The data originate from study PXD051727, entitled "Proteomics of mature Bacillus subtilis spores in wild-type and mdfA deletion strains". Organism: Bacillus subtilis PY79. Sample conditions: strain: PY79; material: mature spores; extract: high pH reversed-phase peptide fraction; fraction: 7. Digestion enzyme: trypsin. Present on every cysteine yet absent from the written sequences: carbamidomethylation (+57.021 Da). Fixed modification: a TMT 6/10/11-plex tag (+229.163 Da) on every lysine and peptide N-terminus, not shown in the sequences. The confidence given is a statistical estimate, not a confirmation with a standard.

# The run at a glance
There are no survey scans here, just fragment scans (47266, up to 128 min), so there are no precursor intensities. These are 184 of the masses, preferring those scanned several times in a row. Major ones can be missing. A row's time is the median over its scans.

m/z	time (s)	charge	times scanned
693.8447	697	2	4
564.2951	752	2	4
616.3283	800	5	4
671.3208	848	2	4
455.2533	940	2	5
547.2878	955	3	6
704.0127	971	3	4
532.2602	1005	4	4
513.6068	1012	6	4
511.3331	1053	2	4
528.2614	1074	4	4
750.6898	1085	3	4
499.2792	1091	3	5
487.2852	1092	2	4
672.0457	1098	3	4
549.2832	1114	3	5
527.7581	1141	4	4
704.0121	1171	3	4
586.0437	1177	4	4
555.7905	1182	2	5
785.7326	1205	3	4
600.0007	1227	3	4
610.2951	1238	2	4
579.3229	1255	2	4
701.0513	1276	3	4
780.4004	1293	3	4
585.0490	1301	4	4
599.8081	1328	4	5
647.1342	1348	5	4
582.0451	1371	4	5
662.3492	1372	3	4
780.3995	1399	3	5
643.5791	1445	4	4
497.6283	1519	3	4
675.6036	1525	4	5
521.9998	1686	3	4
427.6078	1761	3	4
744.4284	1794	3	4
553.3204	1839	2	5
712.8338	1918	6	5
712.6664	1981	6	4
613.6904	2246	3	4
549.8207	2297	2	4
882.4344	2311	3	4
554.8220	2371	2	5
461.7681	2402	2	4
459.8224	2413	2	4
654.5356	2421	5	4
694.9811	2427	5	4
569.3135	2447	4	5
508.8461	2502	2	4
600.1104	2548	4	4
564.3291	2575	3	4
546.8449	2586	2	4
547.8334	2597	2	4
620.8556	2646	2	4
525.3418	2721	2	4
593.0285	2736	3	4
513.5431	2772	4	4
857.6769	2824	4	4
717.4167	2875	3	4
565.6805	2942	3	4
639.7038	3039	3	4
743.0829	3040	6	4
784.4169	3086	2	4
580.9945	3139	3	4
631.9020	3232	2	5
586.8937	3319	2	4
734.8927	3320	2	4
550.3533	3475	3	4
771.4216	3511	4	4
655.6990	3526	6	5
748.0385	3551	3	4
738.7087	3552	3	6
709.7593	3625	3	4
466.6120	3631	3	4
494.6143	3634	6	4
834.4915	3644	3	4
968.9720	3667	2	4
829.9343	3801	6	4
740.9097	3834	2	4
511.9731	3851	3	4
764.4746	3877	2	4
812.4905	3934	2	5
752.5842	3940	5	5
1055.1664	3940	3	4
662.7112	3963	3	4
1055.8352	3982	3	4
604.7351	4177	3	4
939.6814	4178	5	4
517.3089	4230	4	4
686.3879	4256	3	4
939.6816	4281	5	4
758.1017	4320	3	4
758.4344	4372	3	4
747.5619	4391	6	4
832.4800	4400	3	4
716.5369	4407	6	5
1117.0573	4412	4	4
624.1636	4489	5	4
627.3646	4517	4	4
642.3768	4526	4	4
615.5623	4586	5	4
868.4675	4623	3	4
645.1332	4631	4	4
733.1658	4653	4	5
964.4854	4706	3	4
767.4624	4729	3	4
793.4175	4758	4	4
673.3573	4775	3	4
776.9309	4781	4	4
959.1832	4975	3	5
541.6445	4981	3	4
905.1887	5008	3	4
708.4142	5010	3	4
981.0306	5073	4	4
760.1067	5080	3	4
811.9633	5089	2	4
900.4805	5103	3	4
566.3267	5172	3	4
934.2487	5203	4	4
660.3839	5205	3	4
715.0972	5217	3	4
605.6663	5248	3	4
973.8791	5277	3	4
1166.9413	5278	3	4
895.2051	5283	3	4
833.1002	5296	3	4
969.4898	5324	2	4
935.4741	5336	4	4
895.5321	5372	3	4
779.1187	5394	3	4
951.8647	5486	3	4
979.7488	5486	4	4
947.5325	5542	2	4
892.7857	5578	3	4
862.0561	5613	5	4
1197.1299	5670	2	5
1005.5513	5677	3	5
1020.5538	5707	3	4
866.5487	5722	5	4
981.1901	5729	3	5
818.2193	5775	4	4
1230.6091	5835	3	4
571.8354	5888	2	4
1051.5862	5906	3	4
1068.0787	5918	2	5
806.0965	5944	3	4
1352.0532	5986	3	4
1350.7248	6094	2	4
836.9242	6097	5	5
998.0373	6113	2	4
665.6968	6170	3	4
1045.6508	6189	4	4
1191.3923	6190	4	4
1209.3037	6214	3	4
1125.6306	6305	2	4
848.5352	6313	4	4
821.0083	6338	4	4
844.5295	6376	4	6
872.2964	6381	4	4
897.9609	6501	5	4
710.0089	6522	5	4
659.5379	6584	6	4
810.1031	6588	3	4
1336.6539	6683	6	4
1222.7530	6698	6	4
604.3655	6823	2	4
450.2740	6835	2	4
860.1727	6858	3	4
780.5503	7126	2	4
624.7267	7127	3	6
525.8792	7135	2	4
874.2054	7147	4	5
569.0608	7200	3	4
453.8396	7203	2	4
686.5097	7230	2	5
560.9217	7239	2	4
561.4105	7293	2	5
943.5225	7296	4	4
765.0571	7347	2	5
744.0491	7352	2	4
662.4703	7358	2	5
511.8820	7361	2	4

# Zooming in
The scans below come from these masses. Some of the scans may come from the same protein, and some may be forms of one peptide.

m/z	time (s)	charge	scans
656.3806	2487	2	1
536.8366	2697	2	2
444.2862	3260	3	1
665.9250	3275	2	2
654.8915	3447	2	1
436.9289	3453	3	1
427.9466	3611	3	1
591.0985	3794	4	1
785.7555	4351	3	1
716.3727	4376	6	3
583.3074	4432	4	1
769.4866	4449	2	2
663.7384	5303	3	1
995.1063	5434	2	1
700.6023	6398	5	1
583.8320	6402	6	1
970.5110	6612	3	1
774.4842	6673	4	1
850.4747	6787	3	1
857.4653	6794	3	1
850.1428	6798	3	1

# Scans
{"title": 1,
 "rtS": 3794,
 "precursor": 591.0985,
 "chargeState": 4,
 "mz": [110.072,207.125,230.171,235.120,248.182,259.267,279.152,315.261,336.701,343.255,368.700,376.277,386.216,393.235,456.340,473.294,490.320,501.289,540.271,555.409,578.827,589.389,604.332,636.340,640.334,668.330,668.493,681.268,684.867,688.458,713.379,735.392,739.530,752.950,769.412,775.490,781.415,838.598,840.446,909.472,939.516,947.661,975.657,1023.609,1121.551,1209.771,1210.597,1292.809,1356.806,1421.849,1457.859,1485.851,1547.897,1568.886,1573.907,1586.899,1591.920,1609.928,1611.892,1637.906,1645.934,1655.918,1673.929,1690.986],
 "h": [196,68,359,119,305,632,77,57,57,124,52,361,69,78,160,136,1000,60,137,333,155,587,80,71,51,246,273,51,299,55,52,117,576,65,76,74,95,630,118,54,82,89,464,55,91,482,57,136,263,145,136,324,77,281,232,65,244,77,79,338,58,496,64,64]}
Call: ILVLAVHPHM(+15.99)ETSVVNK
Probability correct: 99%
Protein: General stress protein 14 (ywrO, P80871)
Explained peaks: 490.32 -> y2 | 838.60 -> b6 | 589.39 -> y3 | 739.53 -> b5 | 1655.92 -> b13-H2O | 1209.77 -> b9 | 975.66 -> b7 | 376.28 -> y1 | 230.17 -> cleaved tag | 555.41 -> b3 | 1485.85 -> b11 | 684.87 -> y10-H2O++ | 1568.89 -> b12-H2O | 668.49 -> b4 | 1356.81 -> b10 | 110.07 -> H immonium | 456.34 -> b2 | 1421.85 -> b11-CH4SO | 1457.86 -> a11 | 1292.81 -> b10-CH4SO | 473.29 -> y2-NH3 | 343.26 -> b1 | 235.12 -> internal HP | 947.66 -> a7 | 1609.93 -> b13-CH4SO | 775.49 -> y5 | 636.34 -> y9-H2O++ | 207.13 -> internal HP-CO | 1586.90 -> b12 | 1673.93 -> b13 | 1645.93 -> a13 | 315.26 -> a1 | 688.46 -> y4

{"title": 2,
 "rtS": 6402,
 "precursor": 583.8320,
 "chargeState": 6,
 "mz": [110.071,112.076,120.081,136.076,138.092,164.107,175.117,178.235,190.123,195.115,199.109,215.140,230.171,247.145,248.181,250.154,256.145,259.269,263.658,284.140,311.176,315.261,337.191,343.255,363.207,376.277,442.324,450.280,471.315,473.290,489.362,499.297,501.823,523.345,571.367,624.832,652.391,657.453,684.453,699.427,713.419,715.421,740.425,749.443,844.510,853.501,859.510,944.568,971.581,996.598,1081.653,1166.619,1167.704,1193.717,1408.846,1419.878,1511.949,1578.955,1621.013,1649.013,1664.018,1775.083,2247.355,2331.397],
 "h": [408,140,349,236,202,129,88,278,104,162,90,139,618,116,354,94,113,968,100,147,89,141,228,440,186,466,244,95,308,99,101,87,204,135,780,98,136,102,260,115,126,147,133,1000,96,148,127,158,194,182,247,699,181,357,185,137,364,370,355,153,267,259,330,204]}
Call: LVEIIELKDHPWFVASQFHPEFK with an M+1 precursor
Probability correct: 98%
Protein: CTP synthase (pyrG, P13242)
Explained peaks: 749.44 -> y4 | 571.37 -> b3 | 230.17 -> cleaved tag | 376.28 -> y1 | 343.26 -> b1 | 110.07 -> H immonium | 1511.95 -> b9 | 1621.01 -> a10 | 120.08 -> F immonium | 684.45 -> b4 | 442.32 -> b2 | 1649.01 -> b10 | 715.42 -> internal ELKD | 315.26 -> a1 | 652.39 -> y3 | 523.35 -> y2 | 624.83 -> y8++

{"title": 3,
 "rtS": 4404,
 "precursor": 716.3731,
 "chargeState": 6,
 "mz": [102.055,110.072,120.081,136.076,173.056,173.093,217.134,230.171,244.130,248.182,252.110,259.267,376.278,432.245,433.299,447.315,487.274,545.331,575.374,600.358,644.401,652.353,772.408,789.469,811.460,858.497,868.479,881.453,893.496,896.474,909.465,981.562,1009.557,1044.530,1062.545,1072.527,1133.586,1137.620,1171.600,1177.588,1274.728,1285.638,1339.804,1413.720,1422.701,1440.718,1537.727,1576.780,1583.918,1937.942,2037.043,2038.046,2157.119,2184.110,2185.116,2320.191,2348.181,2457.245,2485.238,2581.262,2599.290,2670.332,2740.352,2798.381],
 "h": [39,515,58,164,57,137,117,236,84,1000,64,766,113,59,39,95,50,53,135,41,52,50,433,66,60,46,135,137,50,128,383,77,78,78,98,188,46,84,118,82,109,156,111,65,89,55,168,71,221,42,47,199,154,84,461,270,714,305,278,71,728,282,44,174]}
Call: none found

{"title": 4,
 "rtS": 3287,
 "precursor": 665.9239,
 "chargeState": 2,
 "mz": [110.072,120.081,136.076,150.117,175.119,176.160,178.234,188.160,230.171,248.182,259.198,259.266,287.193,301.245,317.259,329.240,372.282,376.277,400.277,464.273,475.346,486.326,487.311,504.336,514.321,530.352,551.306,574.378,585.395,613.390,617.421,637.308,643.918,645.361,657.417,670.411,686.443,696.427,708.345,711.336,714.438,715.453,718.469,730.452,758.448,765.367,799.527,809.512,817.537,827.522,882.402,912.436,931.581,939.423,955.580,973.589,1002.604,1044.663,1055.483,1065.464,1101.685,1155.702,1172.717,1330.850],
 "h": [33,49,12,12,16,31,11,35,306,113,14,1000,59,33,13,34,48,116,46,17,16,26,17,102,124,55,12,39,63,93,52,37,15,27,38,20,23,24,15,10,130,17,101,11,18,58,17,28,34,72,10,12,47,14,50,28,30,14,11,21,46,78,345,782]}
Call: GLNVTIQK
Probability correct: 99%
Protein: CTP synthase (pyrG, P13242)
Explained peaks: 1330.85 -> precursor | 230.17 -> cleaved tag | 714.44 -> b5 | 514.32 -> b3 | 376.28 -> y1 | 504.34 -> y2 | 718.47 -> y4 | 613.39 -> b4 | 827.52 -> b6 | 585.40 -> a4 | 287.19 -> b1 | 617.42 -> y3 | 955.58 -> b7 | 372.28 -> a2 | 931.58 -> y6 | 400.28 -> b2 | 657.42 -> precursor-NH3++ | 817.54 -> y5 | 809.51 -> b6-H2O | 486.33 -> a3 | 696.43 -> b5-H2O | 686.44 -> a5 | 487.31 -> y2-NH3 | 799.53 -> y5-H2O | 259.20 -> a1 | 1044.66 -> y7

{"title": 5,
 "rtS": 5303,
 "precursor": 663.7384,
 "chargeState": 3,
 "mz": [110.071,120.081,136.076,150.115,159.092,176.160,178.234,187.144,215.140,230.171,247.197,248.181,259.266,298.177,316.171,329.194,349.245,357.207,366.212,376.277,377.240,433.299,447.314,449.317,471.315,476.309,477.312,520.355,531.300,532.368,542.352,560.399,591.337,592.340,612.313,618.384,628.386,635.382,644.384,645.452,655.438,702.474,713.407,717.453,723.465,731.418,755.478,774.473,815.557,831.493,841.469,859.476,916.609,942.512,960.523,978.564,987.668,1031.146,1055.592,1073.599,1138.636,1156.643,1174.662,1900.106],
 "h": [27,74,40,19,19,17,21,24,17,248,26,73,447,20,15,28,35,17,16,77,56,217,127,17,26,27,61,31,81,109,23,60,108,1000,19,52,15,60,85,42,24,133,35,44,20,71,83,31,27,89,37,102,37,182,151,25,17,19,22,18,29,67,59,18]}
Call: VSN(+0.98)LSQTITIGLVGK
Probability correct: 95%
Protein: CTP synthase (pyrG, P13242)
Explained peaks: 230.17 -> cleaved tag | 433.30 -> y2 | 942.51 -> b7-H2O | 960.52 -> b7 | 702.47 -> y5 | 532.37 -> y3 | 859.48 -> b6 | 644.38 -> b4 | 531.30 -> b3 | 376.28 -> y1 | 731.42 -> b5 | 1156.64 -> b9-H2O | 1174.66 -> b9 | 645.45 -> y4 | 841.47 -> b6-H2O | 916.61 -> y7 | 713.41 -> b5-H2O | 815.56 -> y6 | 1055.59 -> b8-H2O | 1073.60 -> b8

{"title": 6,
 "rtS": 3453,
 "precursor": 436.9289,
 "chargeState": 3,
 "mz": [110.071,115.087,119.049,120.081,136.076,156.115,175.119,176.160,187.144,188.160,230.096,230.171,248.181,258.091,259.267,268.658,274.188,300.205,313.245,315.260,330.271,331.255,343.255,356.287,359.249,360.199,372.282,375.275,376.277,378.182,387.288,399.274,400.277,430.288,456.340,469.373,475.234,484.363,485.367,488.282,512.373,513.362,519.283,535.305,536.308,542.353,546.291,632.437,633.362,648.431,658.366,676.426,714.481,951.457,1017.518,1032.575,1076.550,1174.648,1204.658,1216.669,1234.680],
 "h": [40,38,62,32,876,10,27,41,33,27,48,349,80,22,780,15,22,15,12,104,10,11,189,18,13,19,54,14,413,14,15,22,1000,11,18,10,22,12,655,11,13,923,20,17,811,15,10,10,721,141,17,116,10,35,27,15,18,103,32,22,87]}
Call: LGLYPCK
Probability correct: 99%
Protein: CTP synthase (pyrG, P13242)
Explained peaks: 400.28 -> b2 | 513.36 -> b3 | 136.08 -> Y immonium | 536.31 -> y2 | 633.36 -> y3 | 485.37 -> a3 | 376.28 -> y1 | 230.17 -> cleaved tag | 343.26 -> b1 | 648.43 -> a4 | 676.43 -> b4 | 315.26 -> a1 | 372.28 -> a2 | 230.10 -> internal PC-CO | 258.09 -> internal PC | 519.28 -> y2-NH3 | 268.66 -> y2++ | 359.25 -> y1-NH3

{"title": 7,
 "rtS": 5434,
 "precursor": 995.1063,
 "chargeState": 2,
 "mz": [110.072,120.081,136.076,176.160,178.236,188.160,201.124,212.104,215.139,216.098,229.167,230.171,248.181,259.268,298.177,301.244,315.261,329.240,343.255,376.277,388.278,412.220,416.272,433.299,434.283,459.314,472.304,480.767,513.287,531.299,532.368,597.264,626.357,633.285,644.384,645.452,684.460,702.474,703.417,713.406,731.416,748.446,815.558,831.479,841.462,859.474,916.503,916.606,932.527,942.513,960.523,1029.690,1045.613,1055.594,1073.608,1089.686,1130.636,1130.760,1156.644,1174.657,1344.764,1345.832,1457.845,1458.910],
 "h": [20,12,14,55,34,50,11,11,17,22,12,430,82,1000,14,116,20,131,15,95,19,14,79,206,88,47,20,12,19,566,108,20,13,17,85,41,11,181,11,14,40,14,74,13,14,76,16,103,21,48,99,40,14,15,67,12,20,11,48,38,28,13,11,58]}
The same neutral mass as scan 5, in a different charge state, but 2 min later. Shared peaks include scan 5's b9, y1, y2, y3, y4, y5, y6 and y7.
Call: VSN(+0.98)LSQTITIGLVGK
Probability correct: 99%
Protein: CTP synthase (pyrG, P13242)
Explained peaks: 531.30 -> b3 | 230.17 -> cleaved tag | 433.30 -> y2 | 702.47 -> y5 | 329.24 -> b1 | 301.24 -> a1 | 532.37 -> y3 | 916.61 -> y7 | 960.52 -> b7 | 376.28 -> y1 | 644.38 -> b4 | 416.27 -> b2 | 859.47 -> b6 | 815.56 -> y6 | 1073.61 -> b8 | 1458.91 -> y12 | 1156.64 -> b9-H2O | 942.51 -> b7-H2O | 645.45 -> y4 | 1029.69 -> y8 | 731.42 -> b5 | 1174.66 -> b9 | 1344.76 -> b11 | 216.10 -> internal SQ | 932.53 -> a7 | 388.28 -> a2 | 513.29 -> b3-H2O | 215.14 -> internal TI | 1055.59 -> b8-H2O | 713.41 -> b5-H2O | 1045.61 -> a8 | 841.46 -> b6-H2O | 831.48 -> a6 | 1345.83 -> y11 | 201.12 -> internal LS | 1457.85 -> b12 | 703.42 -> a5

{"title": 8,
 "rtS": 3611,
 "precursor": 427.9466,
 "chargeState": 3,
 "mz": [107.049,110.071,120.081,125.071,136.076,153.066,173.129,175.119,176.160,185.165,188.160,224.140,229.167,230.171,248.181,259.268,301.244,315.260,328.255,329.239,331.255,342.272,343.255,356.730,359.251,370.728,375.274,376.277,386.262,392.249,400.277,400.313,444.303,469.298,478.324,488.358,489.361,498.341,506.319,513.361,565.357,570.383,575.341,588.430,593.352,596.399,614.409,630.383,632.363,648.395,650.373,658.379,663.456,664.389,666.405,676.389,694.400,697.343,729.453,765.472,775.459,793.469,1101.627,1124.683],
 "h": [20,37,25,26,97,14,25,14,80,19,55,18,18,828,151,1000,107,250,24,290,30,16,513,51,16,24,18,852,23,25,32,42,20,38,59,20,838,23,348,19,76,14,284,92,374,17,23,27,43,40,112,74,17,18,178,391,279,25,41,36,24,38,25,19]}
Call: IYSTVLK
Probability correct: 90%
Protein: CTP synthase (pyrG, P13242)
Explained peaks: 376.28 -> y1 | 489.36 -> y2 | 230.17 -> cleaved tag | 343.26 -> b1 | 676.39 -> b4-H2O | 593.35 -> b3 | 506.32 -> b2 | 575.34 -> b3-H2O | 694.40 -> b4 | 315.26 -> a1 | 666.41 -> a4 | 136.08 -> Y immonium | 588.43 -> y3 | 565.36 -> a3 | 478.32 -> a2 | 793.47 -> b5 | 765.47 -> a5 | 775.46 -> b5-H2O | 359.25 -> y1-NH3

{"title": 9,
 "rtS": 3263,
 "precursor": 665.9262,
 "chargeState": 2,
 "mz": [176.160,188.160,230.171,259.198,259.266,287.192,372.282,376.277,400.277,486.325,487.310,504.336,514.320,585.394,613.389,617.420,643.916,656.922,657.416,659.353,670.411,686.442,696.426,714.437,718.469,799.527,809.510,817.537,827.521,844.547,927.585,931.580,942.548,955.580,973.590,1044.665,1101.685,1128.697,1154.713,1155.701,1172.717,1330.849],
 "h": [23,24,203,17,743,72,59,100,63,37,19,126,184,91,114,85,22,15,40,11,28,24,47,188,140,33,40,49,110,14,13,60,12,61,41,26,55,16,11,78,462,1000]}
Same precursor as scan 4 and at about the same time. Recurring here: that scan's b7, y1, y2, y3, y4, y5, y6 and y7.
Call: GLNVTIQK
Probability correct: 99%
Protein: CTP synthase (pyrG, P13242)
Explained peaks: 1330.85 -> precursor | 230.17 -> cleaved tag | 714.44 -> b5 | 514.32 -> b3 | 718.47 -> y4 | 504.34 -> y2 | 613.39 -> b4 | 827.52 -> b6 | 376.28 -> y1 | 585.39 -> a4 | 617.42 -> y3 | 287.19 -> b1 | 400.28 -> b2 | 955.58 -> b7 | 931.58 -> y6 | 372.28 -> a2 | 817.54 -> y5 | 696.43 -> b5-H2O | 809.51 -> b6-H2O | 657.42 -> precursor-NH3++ | 486.33 -> a3 | 799.53 -> y5-H2O | 1044.67 -> y7 | 686.44 -> a5 | 487.31 -> y2-NH3 | 259.20 -> a1 | 656.92 -> precursor-H2O++ | 927.59 -> a7

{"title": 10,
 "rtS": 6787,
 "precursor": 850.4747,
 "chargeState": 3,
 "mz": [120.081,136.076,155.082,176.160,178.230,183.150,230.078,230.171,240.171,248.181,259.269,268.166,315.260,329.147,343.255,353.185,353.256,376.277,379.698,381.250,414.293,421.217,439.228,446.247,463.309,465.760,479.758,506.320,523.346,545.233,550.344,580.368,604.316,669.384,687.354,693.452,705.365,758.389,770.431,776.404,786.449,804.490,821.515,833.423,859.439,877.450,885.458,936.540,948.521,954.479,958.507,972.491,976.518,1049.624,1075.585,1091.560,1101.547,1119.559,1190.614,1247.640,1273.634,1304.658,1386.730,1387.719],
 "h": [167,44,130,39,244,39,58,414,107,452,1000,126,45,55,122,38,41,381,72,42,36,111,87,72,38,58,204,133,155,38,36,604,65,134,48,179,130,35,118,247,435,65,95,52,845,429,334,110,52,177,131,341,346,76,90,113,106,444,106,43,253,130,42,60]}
Call: IYYTDSFPGIILDQLGFK with an M+1 precursor
Probability correct: 99%
Protein: Probable siderophore-binding lipoprotein YfiY (yfiY, O31567)
Explained peaks: 580.37 -> y3 | 1119.56 -> b7 | 230.17 -> cleaved tag | 376.28 -> y1 | 972.49 -> b6 | 885.46 -> b5 | 1273.63 -> b9 | 693.45 -> y4 | 954.48 -> b6-H2O | 120.08 -> F immonium | 523.35 -> y2 | 669.38 -> b3 | 506.32 -> b2 | 268.17 -> internal PGI | 343.26 -> b1 | 770.43 -> b4 | 1091.56 -> a7 | 936.54 -> y6 | 1101.55 -> b7-H2O | 821.52 -> y5 | 1049.62 -> y7 | 804.49 -> y5-NH3 | 315.26 -> a1 | 136.08 -> Y immonium | 381.25 -> internal PGII | 1386.73 -> b10

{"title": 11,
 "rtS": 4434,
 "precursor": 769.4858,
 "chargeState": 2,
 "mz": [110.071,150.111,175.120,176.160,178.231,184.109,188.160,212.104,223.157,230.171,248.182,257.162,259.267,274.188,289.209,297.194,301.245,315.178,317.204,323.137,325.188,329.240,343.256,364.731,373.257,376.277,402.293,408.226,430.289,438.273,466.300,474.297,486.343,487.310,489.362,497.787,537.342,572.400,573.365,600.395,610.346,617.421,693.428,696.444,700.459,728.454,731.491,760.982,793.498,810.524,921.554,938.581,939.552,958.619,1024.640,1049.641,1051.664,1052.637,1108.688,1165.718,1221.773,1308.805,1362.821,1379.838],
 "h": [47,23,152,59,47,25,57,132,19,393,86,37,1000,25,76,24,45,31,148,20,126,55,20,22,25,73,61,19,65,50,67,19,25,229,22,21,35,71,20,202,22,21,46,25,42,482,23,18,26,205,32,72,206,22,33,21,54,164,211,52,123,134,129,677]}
Call: SLGIQPNIIVVR
Probability correct: 99%
Protein: CTP synthase (pyrG, P13242)
Explained peaks: 728.45 -> b5 | 230.17 -> cleaved tag | 487.31 -> b3 | 1108.69 -> y10 | 939.55 -> b7 | 810.52 -> y7 | 600.40 -> b4 | 1052.64 -> b8 | 175.12 -> y1 | 317.20 -> b1 | 212.10 -> internal PN | 325.19 -> internal PNI | 1221.77 -> y11 | 289.21 -> a1 | 938.58 -> y8 | 572.40 -> a4 | 430.29 -> b2 | 402.29 -> a2 | 1051.66 -> y9 | 1165.72 -> b9 | 438.27 -> internal PNII | 700.46 -> a5 | 257.16 -> y2-NH3 | 537.34 -> internal PNIIV | 1024.64 -> a8 | 793.50 -> y7-NH3 | 373.26 -> y3 | 486.34 -> y4 | 274.19 -> y2 | 696.44 -> y6-NH3 | 184.11 -> internal PN-CO | 760.98 -> precursor-NH3++

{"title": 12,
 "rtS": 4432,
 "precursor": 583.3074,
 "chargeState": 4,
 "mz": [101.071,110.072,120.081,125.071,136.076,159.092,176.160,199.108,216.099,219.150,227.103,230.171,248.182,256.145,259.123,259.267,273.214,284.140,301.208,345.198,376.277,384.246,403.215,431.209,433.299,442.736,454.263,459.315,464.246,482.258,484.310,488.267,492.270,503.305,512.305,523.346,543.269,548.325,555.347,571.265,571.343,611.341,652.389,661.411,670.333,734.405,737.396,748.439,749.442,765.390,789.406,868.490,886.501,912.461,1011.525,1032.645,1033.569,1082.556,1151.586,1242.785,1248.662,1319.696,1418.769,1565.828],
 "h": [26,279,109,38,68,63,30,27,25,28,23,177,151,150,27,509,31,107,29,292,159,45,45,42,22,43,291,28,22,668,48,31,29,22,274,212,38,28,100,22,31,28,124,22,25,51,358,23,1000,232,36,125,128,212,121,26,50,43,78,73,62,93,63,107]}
Call: DHPWFVASQFHPEFK
Probability correct: 99%
Protein: CTP synthase (pyrG, P13242)
Explained peaks: 749.44 -> y4 | 482.26 -> b2 | 737.40 -> a4 | 345.20 -> b1 | 454.26 -> a2 | 110.07 -> H immonium | 765.39 -> b4 | 523.35 -> y2 | 912.46 -> b5 | 230.17 -> cleaved tag | 376.28 -> y1 | 256.15 -> internal PW-CO | 886.50 -> y5 | 868.49 -> y5-H2O | 652.39 -> y3 | 1011.53 -> b6 | 120.08 -> F immonium | 284.14 -> internal PW | 1565.83 -> y11 | 1319.70 -> y9 | 1151.59 -> b8-H2O | 1418.77 -> y10 | 159.09 -> W immonium | 1248.66 -> y8 | 1033.57 -> y6 | 1082.56 -> b7 | 431.21 -> internal PWF | 199.11 -> internal PE-CO | 101.07 -> Q immonium | 216.10 -> internal SQ | 227.10 -> internal PE | 464.25 -> b2-H2O

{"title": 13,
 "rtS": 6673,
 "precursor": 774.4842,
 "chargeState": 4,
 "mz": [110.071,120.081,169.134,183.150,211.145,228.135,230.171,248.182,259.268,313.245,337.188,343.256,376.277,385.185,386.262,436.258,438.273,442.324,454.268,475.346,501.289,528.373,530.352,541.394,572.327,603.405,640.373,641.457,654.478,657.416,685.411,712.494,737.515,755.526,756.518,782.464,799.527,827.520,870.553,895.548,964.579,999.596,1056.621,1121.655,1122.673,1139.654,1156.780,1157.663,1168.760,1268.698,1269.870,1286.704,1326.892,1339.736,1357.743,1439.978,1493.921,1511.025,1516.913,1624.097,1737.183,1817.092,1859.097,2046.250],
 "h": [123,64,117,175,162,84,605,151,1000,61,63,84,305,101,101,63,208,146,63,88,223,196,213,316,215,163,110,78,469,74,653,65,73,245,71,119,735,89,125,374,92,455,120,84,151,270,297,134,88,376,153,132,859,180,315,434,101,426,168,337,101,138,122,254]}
Call: IVVLTN(+0.98)EGTEALLALGIKPVGAVK with an M+1 precursor
Probability correct: 90%
Protein: Probable siderophore-binding lipoprotein YfiY (yfiY, O31567)
Explained peaks: 1326.89 -> y9 | 799.53 -> y6 | 230.17 -> cleaved tag | 654.48 -> b4 | 999.60 -> b7 | 1439.98 -> y10 | 1511.03 -> y11 | 1268.70 -> b10-H2O | 1624.10 -> y12 | 541.39 -> b3 | 1357.74 -> b11 | 376.28 -> y1 | 1156.78 -> y7 | 1139.65 -> b9-H2O | 755.53 -> b5 | 528.37 -> y3-H2O | 1339.74 -> b11-H2O | 603.41 -> y4 | 1269.87 -> y8 | 442.32 -> b2 | 1157.66 -> b9 | 1286.70 -> b10 | 870.55 -> b6 | 1056.62 -> b8 | 1737.18 -> y13 | 475.35 -> y2 | 343.26 -> b1 | 228.14 -> internal VGA | 641.46 -> internal LGIK | 737.52 -> b5-H2O

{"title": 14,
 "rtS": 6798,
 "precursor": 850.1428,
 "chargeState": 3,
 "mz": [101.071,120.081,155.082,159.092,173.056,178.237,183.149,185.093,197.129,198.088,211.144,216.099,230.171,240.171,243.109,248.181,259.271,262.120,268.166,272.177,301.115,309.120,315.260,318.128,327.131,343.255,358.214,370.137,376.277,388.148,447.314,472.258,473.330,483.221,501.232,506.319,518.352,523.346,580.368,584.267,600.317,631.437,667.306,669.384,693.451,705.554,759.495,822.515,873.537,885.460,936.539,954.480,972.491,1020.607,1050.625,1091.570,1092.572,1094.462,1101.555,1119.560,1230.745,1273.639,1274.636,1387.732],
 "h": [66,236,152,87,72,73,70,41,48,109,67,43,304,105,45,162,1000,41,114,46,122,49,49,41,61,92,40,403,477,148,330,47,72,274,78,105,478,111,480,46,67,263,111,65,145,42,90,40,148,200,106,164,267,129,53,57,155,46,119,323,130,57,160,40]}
Call: IYYTDSFPGIILDQLGFK
Probability correct: 99%
Protein: Probable siderophore-binding lipoprotein YfiY (yfiY, O31567)
Explained peaks: 580.37 -> y3 | 376.28 -> y1 | 1119.56 -> b7 | 230.17 -> cleaved tag | 972.49 -> b6 | 120.08 -> F immonium | 885.46 -> b5 | 954.48 -> b6-H2O | 693.45 -> y4 | 1101.56 -> b7-H2O | 268.17 -> internal PGI | 523.35 -> y2 | 936.54 -> y6 | 506.32 -> b2 | 343.26 -> b1 | 101.07 -> Q immonium | 669.38 -> b3 | 1273.64 -> b9 | 1091.57 -> a7 | 315.26 -> a1

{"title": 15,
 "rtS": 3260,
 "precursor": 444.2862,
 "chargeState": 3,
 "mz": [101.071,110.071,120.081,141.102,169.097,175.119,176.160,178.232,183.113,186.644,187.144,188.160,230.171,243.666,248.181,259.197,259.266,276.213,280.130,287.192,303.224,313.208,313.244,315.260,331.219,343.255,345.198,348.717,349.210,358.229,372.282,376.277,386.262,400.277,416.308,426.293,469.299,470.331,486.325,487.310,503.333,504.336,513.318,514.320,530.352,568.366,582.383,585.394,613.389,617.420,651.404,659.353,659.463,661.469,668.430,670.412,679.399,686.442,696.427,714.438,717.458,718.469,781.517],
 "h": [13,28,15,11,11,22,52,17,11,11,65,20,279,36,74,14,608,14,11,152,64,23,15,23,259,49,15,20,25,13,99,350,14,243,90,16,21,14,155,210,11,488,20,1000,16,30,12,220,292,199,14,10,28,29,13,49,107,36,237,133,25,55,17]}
The same neutral mass as scan 9, in a different charge state and at about the same time. Recurring here: scan 9's b2, b3, b4, b5, y1, y2, y3 and y4.
Call: GLNVTIQK
Probability correct: 99%
Protein: CTP synthase (pyrG, P13242)
Explained peaks: 514.32 -> b3 | 504.34 -> y2 | 376.28 -> y1 | 613.39 -> b4 | 230.17 -> cleaved tag | 400.28 -> b2 | 696.43 -> b5-H2O | 585.39 -> a4 | 487.31 -> y2-NH3 | 617.42 -> y3 | 486.33 -> a3 | 287.19 -> b1 | 714.44 -> b5 | 372.28 -> a2 | 718.47 -> y4 | 686.44 -> a5 | 259.20 -> a1 | 101.07 -> Q immonium

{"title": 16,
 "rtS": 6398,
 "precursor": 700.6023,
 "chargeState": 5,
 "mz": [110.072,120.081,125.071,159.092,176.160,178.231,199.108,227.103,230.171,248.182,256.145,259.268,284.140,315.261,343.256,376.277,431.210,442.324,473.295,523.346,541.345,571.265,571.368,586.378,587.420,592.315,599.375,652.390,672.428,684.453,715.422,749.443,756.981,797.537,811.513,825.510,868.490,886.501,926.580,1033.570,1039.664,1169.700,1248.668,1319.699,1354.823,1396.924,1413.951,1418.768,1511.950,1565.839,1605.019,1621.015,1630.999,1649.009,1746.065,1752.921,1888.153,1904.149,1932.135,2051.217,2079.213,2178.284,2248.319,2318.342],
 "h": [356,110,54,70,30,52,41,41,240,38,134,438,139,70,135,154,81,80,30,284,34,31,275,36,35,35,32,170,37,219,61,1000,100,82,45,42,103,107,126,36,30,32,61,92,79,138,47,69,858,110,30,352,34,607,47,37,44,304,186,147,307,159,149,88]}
Call: LVEIIELKDHPWFVASQFHPEFK with an M+2 precursor
Probability correct: 99%
Protein: CTP synthase (pyrG, P13242)
Explained peaks: 749.44 -> y4 | 1511.95 -> b9 | 1649.01 -> b10 | 110.07 -> H immonium | 1621.02 -> a10 | 2079.21 -> b13 | 1904.15 -> a12 | 523.35 -> y2 | 571.37 -> b3 | 230.17 -> cleaved tag | 684.45 -> b4 | 1932.14 -> b12 | 652.39 -> y3 | 2178.28 -> b14 | 376.28 -> y1 | 2051.22 -> a13 | 284.14 -> internal PW | 1396.92 -> b8 | 343.26 -> b1 | 256.15 -> internal PW-CO | 926.58 -> b6 | 120.08 -> F immonium | 1565.84 -> y11 | 886.50 -> y5 | 868.49 -> y5-H2O | 1319.70 -> y9 | 2318.34 -> b16-H2O | 797.54 -> b5 | 431.21 -> internal PWF | 442.32 -> b2 | 315.26 -> a1 | 159.09 -> W immonium | 1418.77 -> y10 | 715.42 -> internal ELKD | 1248.67 -> y8 | 1746.07 -> b11 | 199.11 -> internal PE-CO | 227.10 -> internal PE | 1033.57 -> y6 | 586.38 -> internal LKD | 1631.00 -> b10-H2O | 473.30 -> internal KD | 1039.66 -> b7

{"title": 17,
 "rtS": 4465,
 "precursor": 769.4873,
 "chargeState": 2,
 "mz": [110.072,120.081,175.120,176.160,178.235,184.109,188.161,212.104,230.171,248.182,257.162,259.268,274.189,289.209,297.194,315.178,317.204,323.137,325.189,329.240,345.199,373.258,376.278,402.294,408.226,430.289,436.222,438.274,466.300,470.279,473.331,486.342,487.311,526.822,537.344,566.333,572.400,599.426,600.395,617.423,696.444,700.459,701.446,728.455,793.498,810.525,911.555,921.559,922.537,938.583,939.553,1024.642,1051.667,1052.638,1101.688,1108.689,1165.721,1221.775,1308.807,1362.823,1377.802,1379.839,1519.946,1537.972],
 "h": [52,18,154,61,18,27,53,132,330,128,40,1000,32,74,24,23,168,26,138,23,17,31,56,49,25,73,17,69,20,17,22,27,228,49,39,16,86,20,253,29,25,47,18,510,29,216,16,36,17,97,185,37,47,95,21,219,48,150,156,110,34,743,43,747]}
The same precursor as scan 11. Shared peaks include that scan's y2, y3, y4, y7, y8, y9, y10 and y11.
Call: SLGIQPNIIVVR
Probability correct: 99%
Protein: CTP synthase (pyrG, P13242)
Explained peaks: 1537.97 -> precursor | 728.46 -> b5 | 230.17 -> cleaved tag | 600.40 -> b4 | 487.31 -> b3 | 1108.69 -> y10 | 810.53 -> y7 | 939.55 -> b7 | 317.20 -> b1 | 175.12 -> y1 | 1221.78 -> y11 | 325.19 -> internal PNI | 938.58 -> y8 | 1052.64 -> b8 | 572.40 -> a4 | 289.21 -> a1 | 430.29 -> b2 | 438.27 -> internal PNII | 402.29 -> a2 | 1165.72 -> b9 | 1051.67 -> y9 | 700.46 -> a5 | 257.16 -> y2-NH3 | 537.34 -> internal PNIIV | 1024.64 -> a8 | 921.56 -> y8-NH3 | 274.19 -> y2 | 373.26 -> y3 | 793.50 -> y7-NH3 | 486.34 -> y4 | 696.44 -> y6-NH3 | 599.43 -> y5 | 911.56 -> a7

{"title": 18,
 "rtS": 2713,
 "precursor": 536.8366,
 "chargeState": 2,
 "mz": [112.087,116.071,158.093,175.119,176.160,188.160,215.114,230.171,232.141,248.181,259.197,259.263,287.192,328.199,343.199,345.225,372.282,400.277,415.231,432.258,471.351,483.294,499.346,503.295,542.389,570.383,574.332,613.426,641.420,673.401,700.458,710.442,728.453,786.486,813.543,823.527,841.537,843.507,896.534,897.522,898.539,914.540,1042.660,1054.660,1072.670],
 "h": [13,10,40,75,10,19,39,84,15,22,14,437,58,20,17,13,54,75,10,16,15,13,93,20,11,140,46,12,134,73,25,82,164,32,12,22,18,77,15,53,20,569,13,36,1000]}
Call: GIVAASLGR
Probability correct: 99%
Protein: CTP synthase (pyrG, P13242)
Explained peaks: 1072.67 -> precursor | 728.45 -> b6 | 570.38 -> b4 | 641.42 -> b5 | 499.35 -> b3 | 230.17 -> cleaved tag | 710.44 -> b6-H2O | 175.12 -> y1 | 400.28 -> b2 | 673.40 -> y7 | 287.19 -> b1 | 372.28 -> a2 | 574.33 -> y6 | 158.09 -> y1-NH3 | 215.11 -> y2-NH3 | 786.49 -> y8 | 700.46 -> a6 | 823.53 -> b7-H2O | 503.30 -> y5 | 328.20 -> y3-NH3 | 841.54 -> b7 | 343.20 -> internal AASL | 432.26 -> y4 | 232.14 -> y2 | 471.35 -> a3 | 259.20 -> a1 | 112.09 -> R-NH3 immonium | 345.23 -> y3 | 813.54 -> a7 | 613.43 -> a5 | 542.39 -> a4 | 415.23 -> y4-NH3

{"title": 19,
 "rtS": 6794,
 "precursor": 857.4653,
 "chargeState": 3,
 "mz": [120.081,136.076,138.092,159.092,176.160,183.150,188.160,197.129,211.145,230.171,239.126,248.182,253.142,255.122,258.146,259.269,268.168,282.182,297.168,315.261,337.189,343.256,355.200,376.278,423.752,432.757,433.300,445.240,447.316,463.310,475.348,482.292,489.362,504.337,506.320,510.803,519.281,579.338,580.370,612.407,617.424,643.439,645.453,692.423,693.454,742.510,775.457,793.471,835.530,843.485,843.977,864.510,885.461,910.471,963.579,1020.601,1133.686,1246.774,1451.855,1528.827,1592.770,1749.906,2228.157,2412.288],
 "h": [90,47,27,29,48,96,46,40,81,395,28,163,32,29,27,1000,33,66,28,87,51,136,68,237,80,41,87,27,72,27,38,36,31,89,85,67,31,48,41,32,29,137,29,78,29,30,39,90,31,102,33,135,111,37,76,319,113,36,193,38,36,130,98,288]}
Call: IYYTDSFPGIILDQLGFK with a sodium ion in place of a proton (+21.982 Da); the site is not settled
Probability correct: 40%
Protein: Probable siderophore-binding lipoprotein YfiY (yfiY, O31567), if the peptide is right
Explained peaks: 230.17 -> cleaved tag | 376.28 -> y1 | 1451.86 -> y11 | 343.26 -> b1 | 1749.91 -> b13 | 885.46 -> b5 | 843.49 -> y13++ | 2228.16 -> y17 | 120.08 -> F immonium | 315.26 -> a1 | 506.32 -> b2 | 136.08 -> Y immonium | 580.37 -> y3 | 268.17 -> internal PGI | 693.45 -> y4

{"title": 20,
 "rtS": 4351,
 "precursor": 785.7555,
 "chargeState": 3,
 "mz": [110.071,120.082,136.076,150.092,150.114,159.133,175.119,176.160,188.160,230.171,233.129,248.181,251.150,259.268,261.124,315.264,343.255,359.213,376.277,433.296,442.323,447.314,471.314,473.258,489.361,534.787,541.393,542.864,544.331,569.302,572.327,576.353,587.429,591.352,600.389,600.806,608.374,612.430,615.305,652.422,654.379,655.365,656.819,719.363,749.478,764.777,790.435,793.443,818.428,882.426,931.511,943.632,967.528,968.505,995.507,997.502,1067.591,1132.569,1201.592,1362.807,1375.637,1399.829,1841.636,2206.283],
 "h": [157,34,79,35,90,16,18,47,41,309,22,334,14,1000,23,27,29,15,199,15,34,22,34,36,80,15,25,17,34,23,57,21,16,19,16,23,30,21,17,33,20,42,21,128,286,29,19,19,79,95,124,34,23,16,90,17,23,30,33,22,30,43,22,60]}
Call: ENVM(+15.99)YIHCTLVPYIK with an M+1 precursor
Probability correct: 99%
Protein: CTP synthase (pyrG, P13242)
Explained peaks: 230.17 -> cleaved tag | 749.48 -> y4 | 376.28 -> y1 | 110.07 -> H immonium | 719.36 -> b4 | 931.51 -> b6-CH4SO | 882.43 -> b5 | 995.51 -> b6 | 489.36 -> y2 | 818.43 -> b5-CH4SO | 136.08 -> Y immonium | 572.33 -> b3 | 655.37 -> b4-CH4SO | 473.26 -> b2 | 544.33 -> a3 | 652.42 -> y3 | 1132.57 -> b7 | 1375.64 -> b9-H2O | 359.21 -> b1

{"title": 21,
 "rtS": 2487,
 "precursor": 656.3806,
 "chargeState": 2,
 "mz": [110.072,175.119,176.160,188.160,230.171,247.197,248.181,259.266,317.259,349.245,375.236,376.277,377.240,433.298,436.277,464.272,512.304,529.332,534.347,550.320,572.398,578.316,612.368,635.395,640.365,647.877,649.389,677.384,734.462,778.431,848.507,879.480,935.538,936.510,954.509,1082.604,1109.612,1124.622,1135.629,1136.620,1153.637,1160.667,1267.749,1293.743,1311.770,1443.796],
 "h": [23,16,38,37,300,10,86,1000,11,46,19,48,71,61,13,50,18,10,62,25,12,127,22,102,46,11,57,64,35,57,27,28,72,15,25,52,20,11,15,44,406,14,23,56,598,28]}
Call: FSNVTTGK
Probability correct: 90%
Protein: CTP synthase (pyrG, P13242)
Explained peaks: 1311.77 -> precursor | 230.17 -> cleaved tag | 578.32 -> b3 | 635.40 -> y4 | 935.54 -> y7 | 377.24 -> b1 | 677.38 -> b4 | 534.35 -> y3 | 433.30 -> y2 | 649.39 -> a4 | 778.43 -> b5 | 464.27 -> b2 | 376.28 -> y1 | 349.25 -> a1 | 734.46 -> y5 | 879.48 -> b6 | 848.51 -> y6 | 550.32 -> a3 | 936.51 -> b7 | 436.28 -> a2 | 647.88 -> precursor-NH3++

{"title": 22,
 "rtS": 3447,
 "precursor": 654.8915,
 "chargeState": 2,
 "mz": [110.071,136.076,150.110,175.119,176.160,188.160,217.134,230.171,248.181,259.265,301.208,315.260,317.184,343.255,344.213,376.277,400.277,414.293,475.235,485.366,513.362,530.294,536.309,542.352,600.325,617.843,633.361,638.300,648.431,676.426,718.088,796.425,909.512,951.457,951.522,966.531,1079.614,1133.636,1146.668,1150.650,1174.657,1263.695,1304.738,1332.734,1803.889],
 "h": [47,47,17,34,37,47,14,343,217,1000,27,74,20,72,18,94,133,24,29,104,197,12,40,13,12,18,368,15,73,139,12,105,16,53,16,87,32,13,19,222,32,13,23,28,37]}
Same neutral mass as scan 6, in a different charge state and at about the same time. The peaks in common include that scan's b1, b2, b3, b4, y1, y2 and y3.
Call: LGLYPCK
Probability correct: 99%
Protein: CTP synthase (pyrG, P13242)
Explained peaks: 633.36 -> y3 | 230.17 -> cleaved tag | 513.36 -> b3 | 676.43 -> b4 | 400.28 -> b2 | 796.43 -> y4 | 485.37 -> a3 | 376.28 -> y1 | 966.53 -> y6 | 315.26 -> a1 | 648.43 -> a4 | 343.26 -> b1 | 136.08 -> Y immonium | 536.31 -> y2 | 909.51 -> y5

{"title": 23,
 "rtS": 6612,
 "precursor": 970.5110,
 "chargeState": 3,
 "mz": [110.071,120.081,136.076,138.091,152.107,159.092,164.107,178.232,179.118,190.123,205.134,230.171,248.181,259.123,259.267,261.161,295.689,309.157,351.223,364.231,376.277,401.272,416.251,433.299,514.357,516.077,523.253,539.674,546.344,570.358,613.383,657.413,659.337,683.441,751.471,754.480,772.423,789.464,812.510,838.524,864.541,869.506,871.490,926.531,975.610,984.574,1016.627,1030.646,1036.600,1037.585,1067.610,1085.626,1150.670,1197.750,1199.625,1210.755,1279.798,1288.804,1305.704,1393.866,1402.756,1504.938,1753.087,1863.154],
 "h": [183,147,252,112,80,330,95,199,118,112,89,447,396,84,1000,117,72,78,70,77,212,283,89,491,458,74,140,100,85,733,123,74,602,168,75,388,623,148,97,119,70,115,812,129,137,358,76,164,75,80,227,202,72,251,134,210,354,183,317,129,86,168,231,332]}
Call: WQDLVLTYGWAFGSEGN(+0.98)ALHGK with an M+1 precursor
Probability correct: 90%
Protein: General stress protein 14 (ywrO, P80871)
Explained peaks: 871.49 -> b5 | 570.36 -> y3 | 772.42 -> b4 | 659.34 -> b3 | 433.30 -> y2 | 230.17 -> cleaved tag | 754.48 -> y5 | 984.57 -> b6 | 159.09 -> W immonium | 1305.70 -> b9 | 136.08 -> Y immonium | 1067.61 -> b7-H2O | 376.28 -> y1 | 1085.63 -> b7 | 110.07 -> H immonium | 683.44 -> y4 | 120.08 -> F immonium | 1199.63 -> y10 | 926.53 -> y7 | 869.51 -> y6 | 416.25 -> b1

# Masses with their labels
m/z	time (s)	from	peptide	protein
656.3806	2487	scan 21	FSNVTTGK	pyrG
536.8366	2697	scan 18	GIVAASLGR	pyrG
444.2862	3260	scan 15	GLNVTIQK	pyrG
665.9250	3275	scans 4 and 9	GLNVTIQK	pyrG
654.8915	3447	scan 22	LGLYPCK	pyrG
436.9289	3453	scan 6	LGLYPCK	pyrG
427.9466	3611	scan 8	IYSTVLK	pyrG
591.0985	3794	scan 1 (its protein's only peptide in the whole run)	ILVLAVHPHM(+15.99)ETSVVNK	ywrO (rests on one peptide)
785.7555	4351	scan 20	ENVM(+15.99)YIHCTLVPYIK with an M+1 precursor	pyrG
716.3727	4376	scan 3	unknown	-
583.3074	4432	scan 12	DHPWFVASQFHPEFK	pyrG
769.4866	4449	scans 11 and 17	SLGIQPNIIVVR	pyrG
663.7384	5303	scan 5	VSN(+0.98)LSQTITIGLVGK	pyrG
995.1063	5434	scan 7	VSN(+0.98)LSQTITIGLVGK	pyrG
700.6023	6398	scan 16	LVEIIELKDHPWFVASQFHPEFK with an M+2 precursor	pyrG
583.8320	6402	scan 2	LVEIIELKDHPWFVASQFHPEFK with an M+1 precursor	pyrG
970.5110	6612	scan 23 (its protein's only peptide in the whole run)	WQDLVLTYGWAFGSEGN(+0.98)ALHGK with an M+1 precursor	ywrO (rests on one peptide)
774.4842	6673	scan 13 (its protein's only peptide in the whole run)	IVVLTN(+0.98)EGTEALLALGIKPVGAVK with an M+1 precursor	yfiY (rests on one peptide)
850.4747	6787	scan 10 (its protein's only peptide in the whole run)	IYYTDSFPGIILDQLGFK with an M+1 precursor	yfiY (rests on one peptide)
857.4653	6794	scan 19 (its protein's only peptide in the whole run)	IYYTDSFPGIILDQLGFK and a sodium ion in place of a proton (+21.982 Da), position not fixed by the fragments (only a guess)	yfiY, if the peptide is right (rests on one peptide)
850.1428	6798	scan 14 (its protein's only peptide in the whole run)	IYYTDSFPGIILDQLGFK	yfiY (rests on one peptide)

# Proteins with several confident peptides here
- Scans 1 and 23: 2 peptides of General stress protein 14 (ywrO, P80871). These scans cover residues 3-19 and 78-99 of its 175 residues.
- Scans 2, 4, 5, 6, 7, 8, 9, 11, 12, 15, 16, 17, 18, 20, 21 and 22: 10 peptides of CTP synthase (pyrG, P13242). These scans cover residues 18-26, 32-39, 86-100, 168-182, 201-212, 284-298, 433-439 and 489-511 of its 535 residues.
- Scans 10, 13 and 14: 2 peptides of Probable siderophore-binding lipoprotein YfiY (yfiY, O31567). These scans cover residues 57-80 and 205-222 of its 325 residues. Scan 19 may belong here too.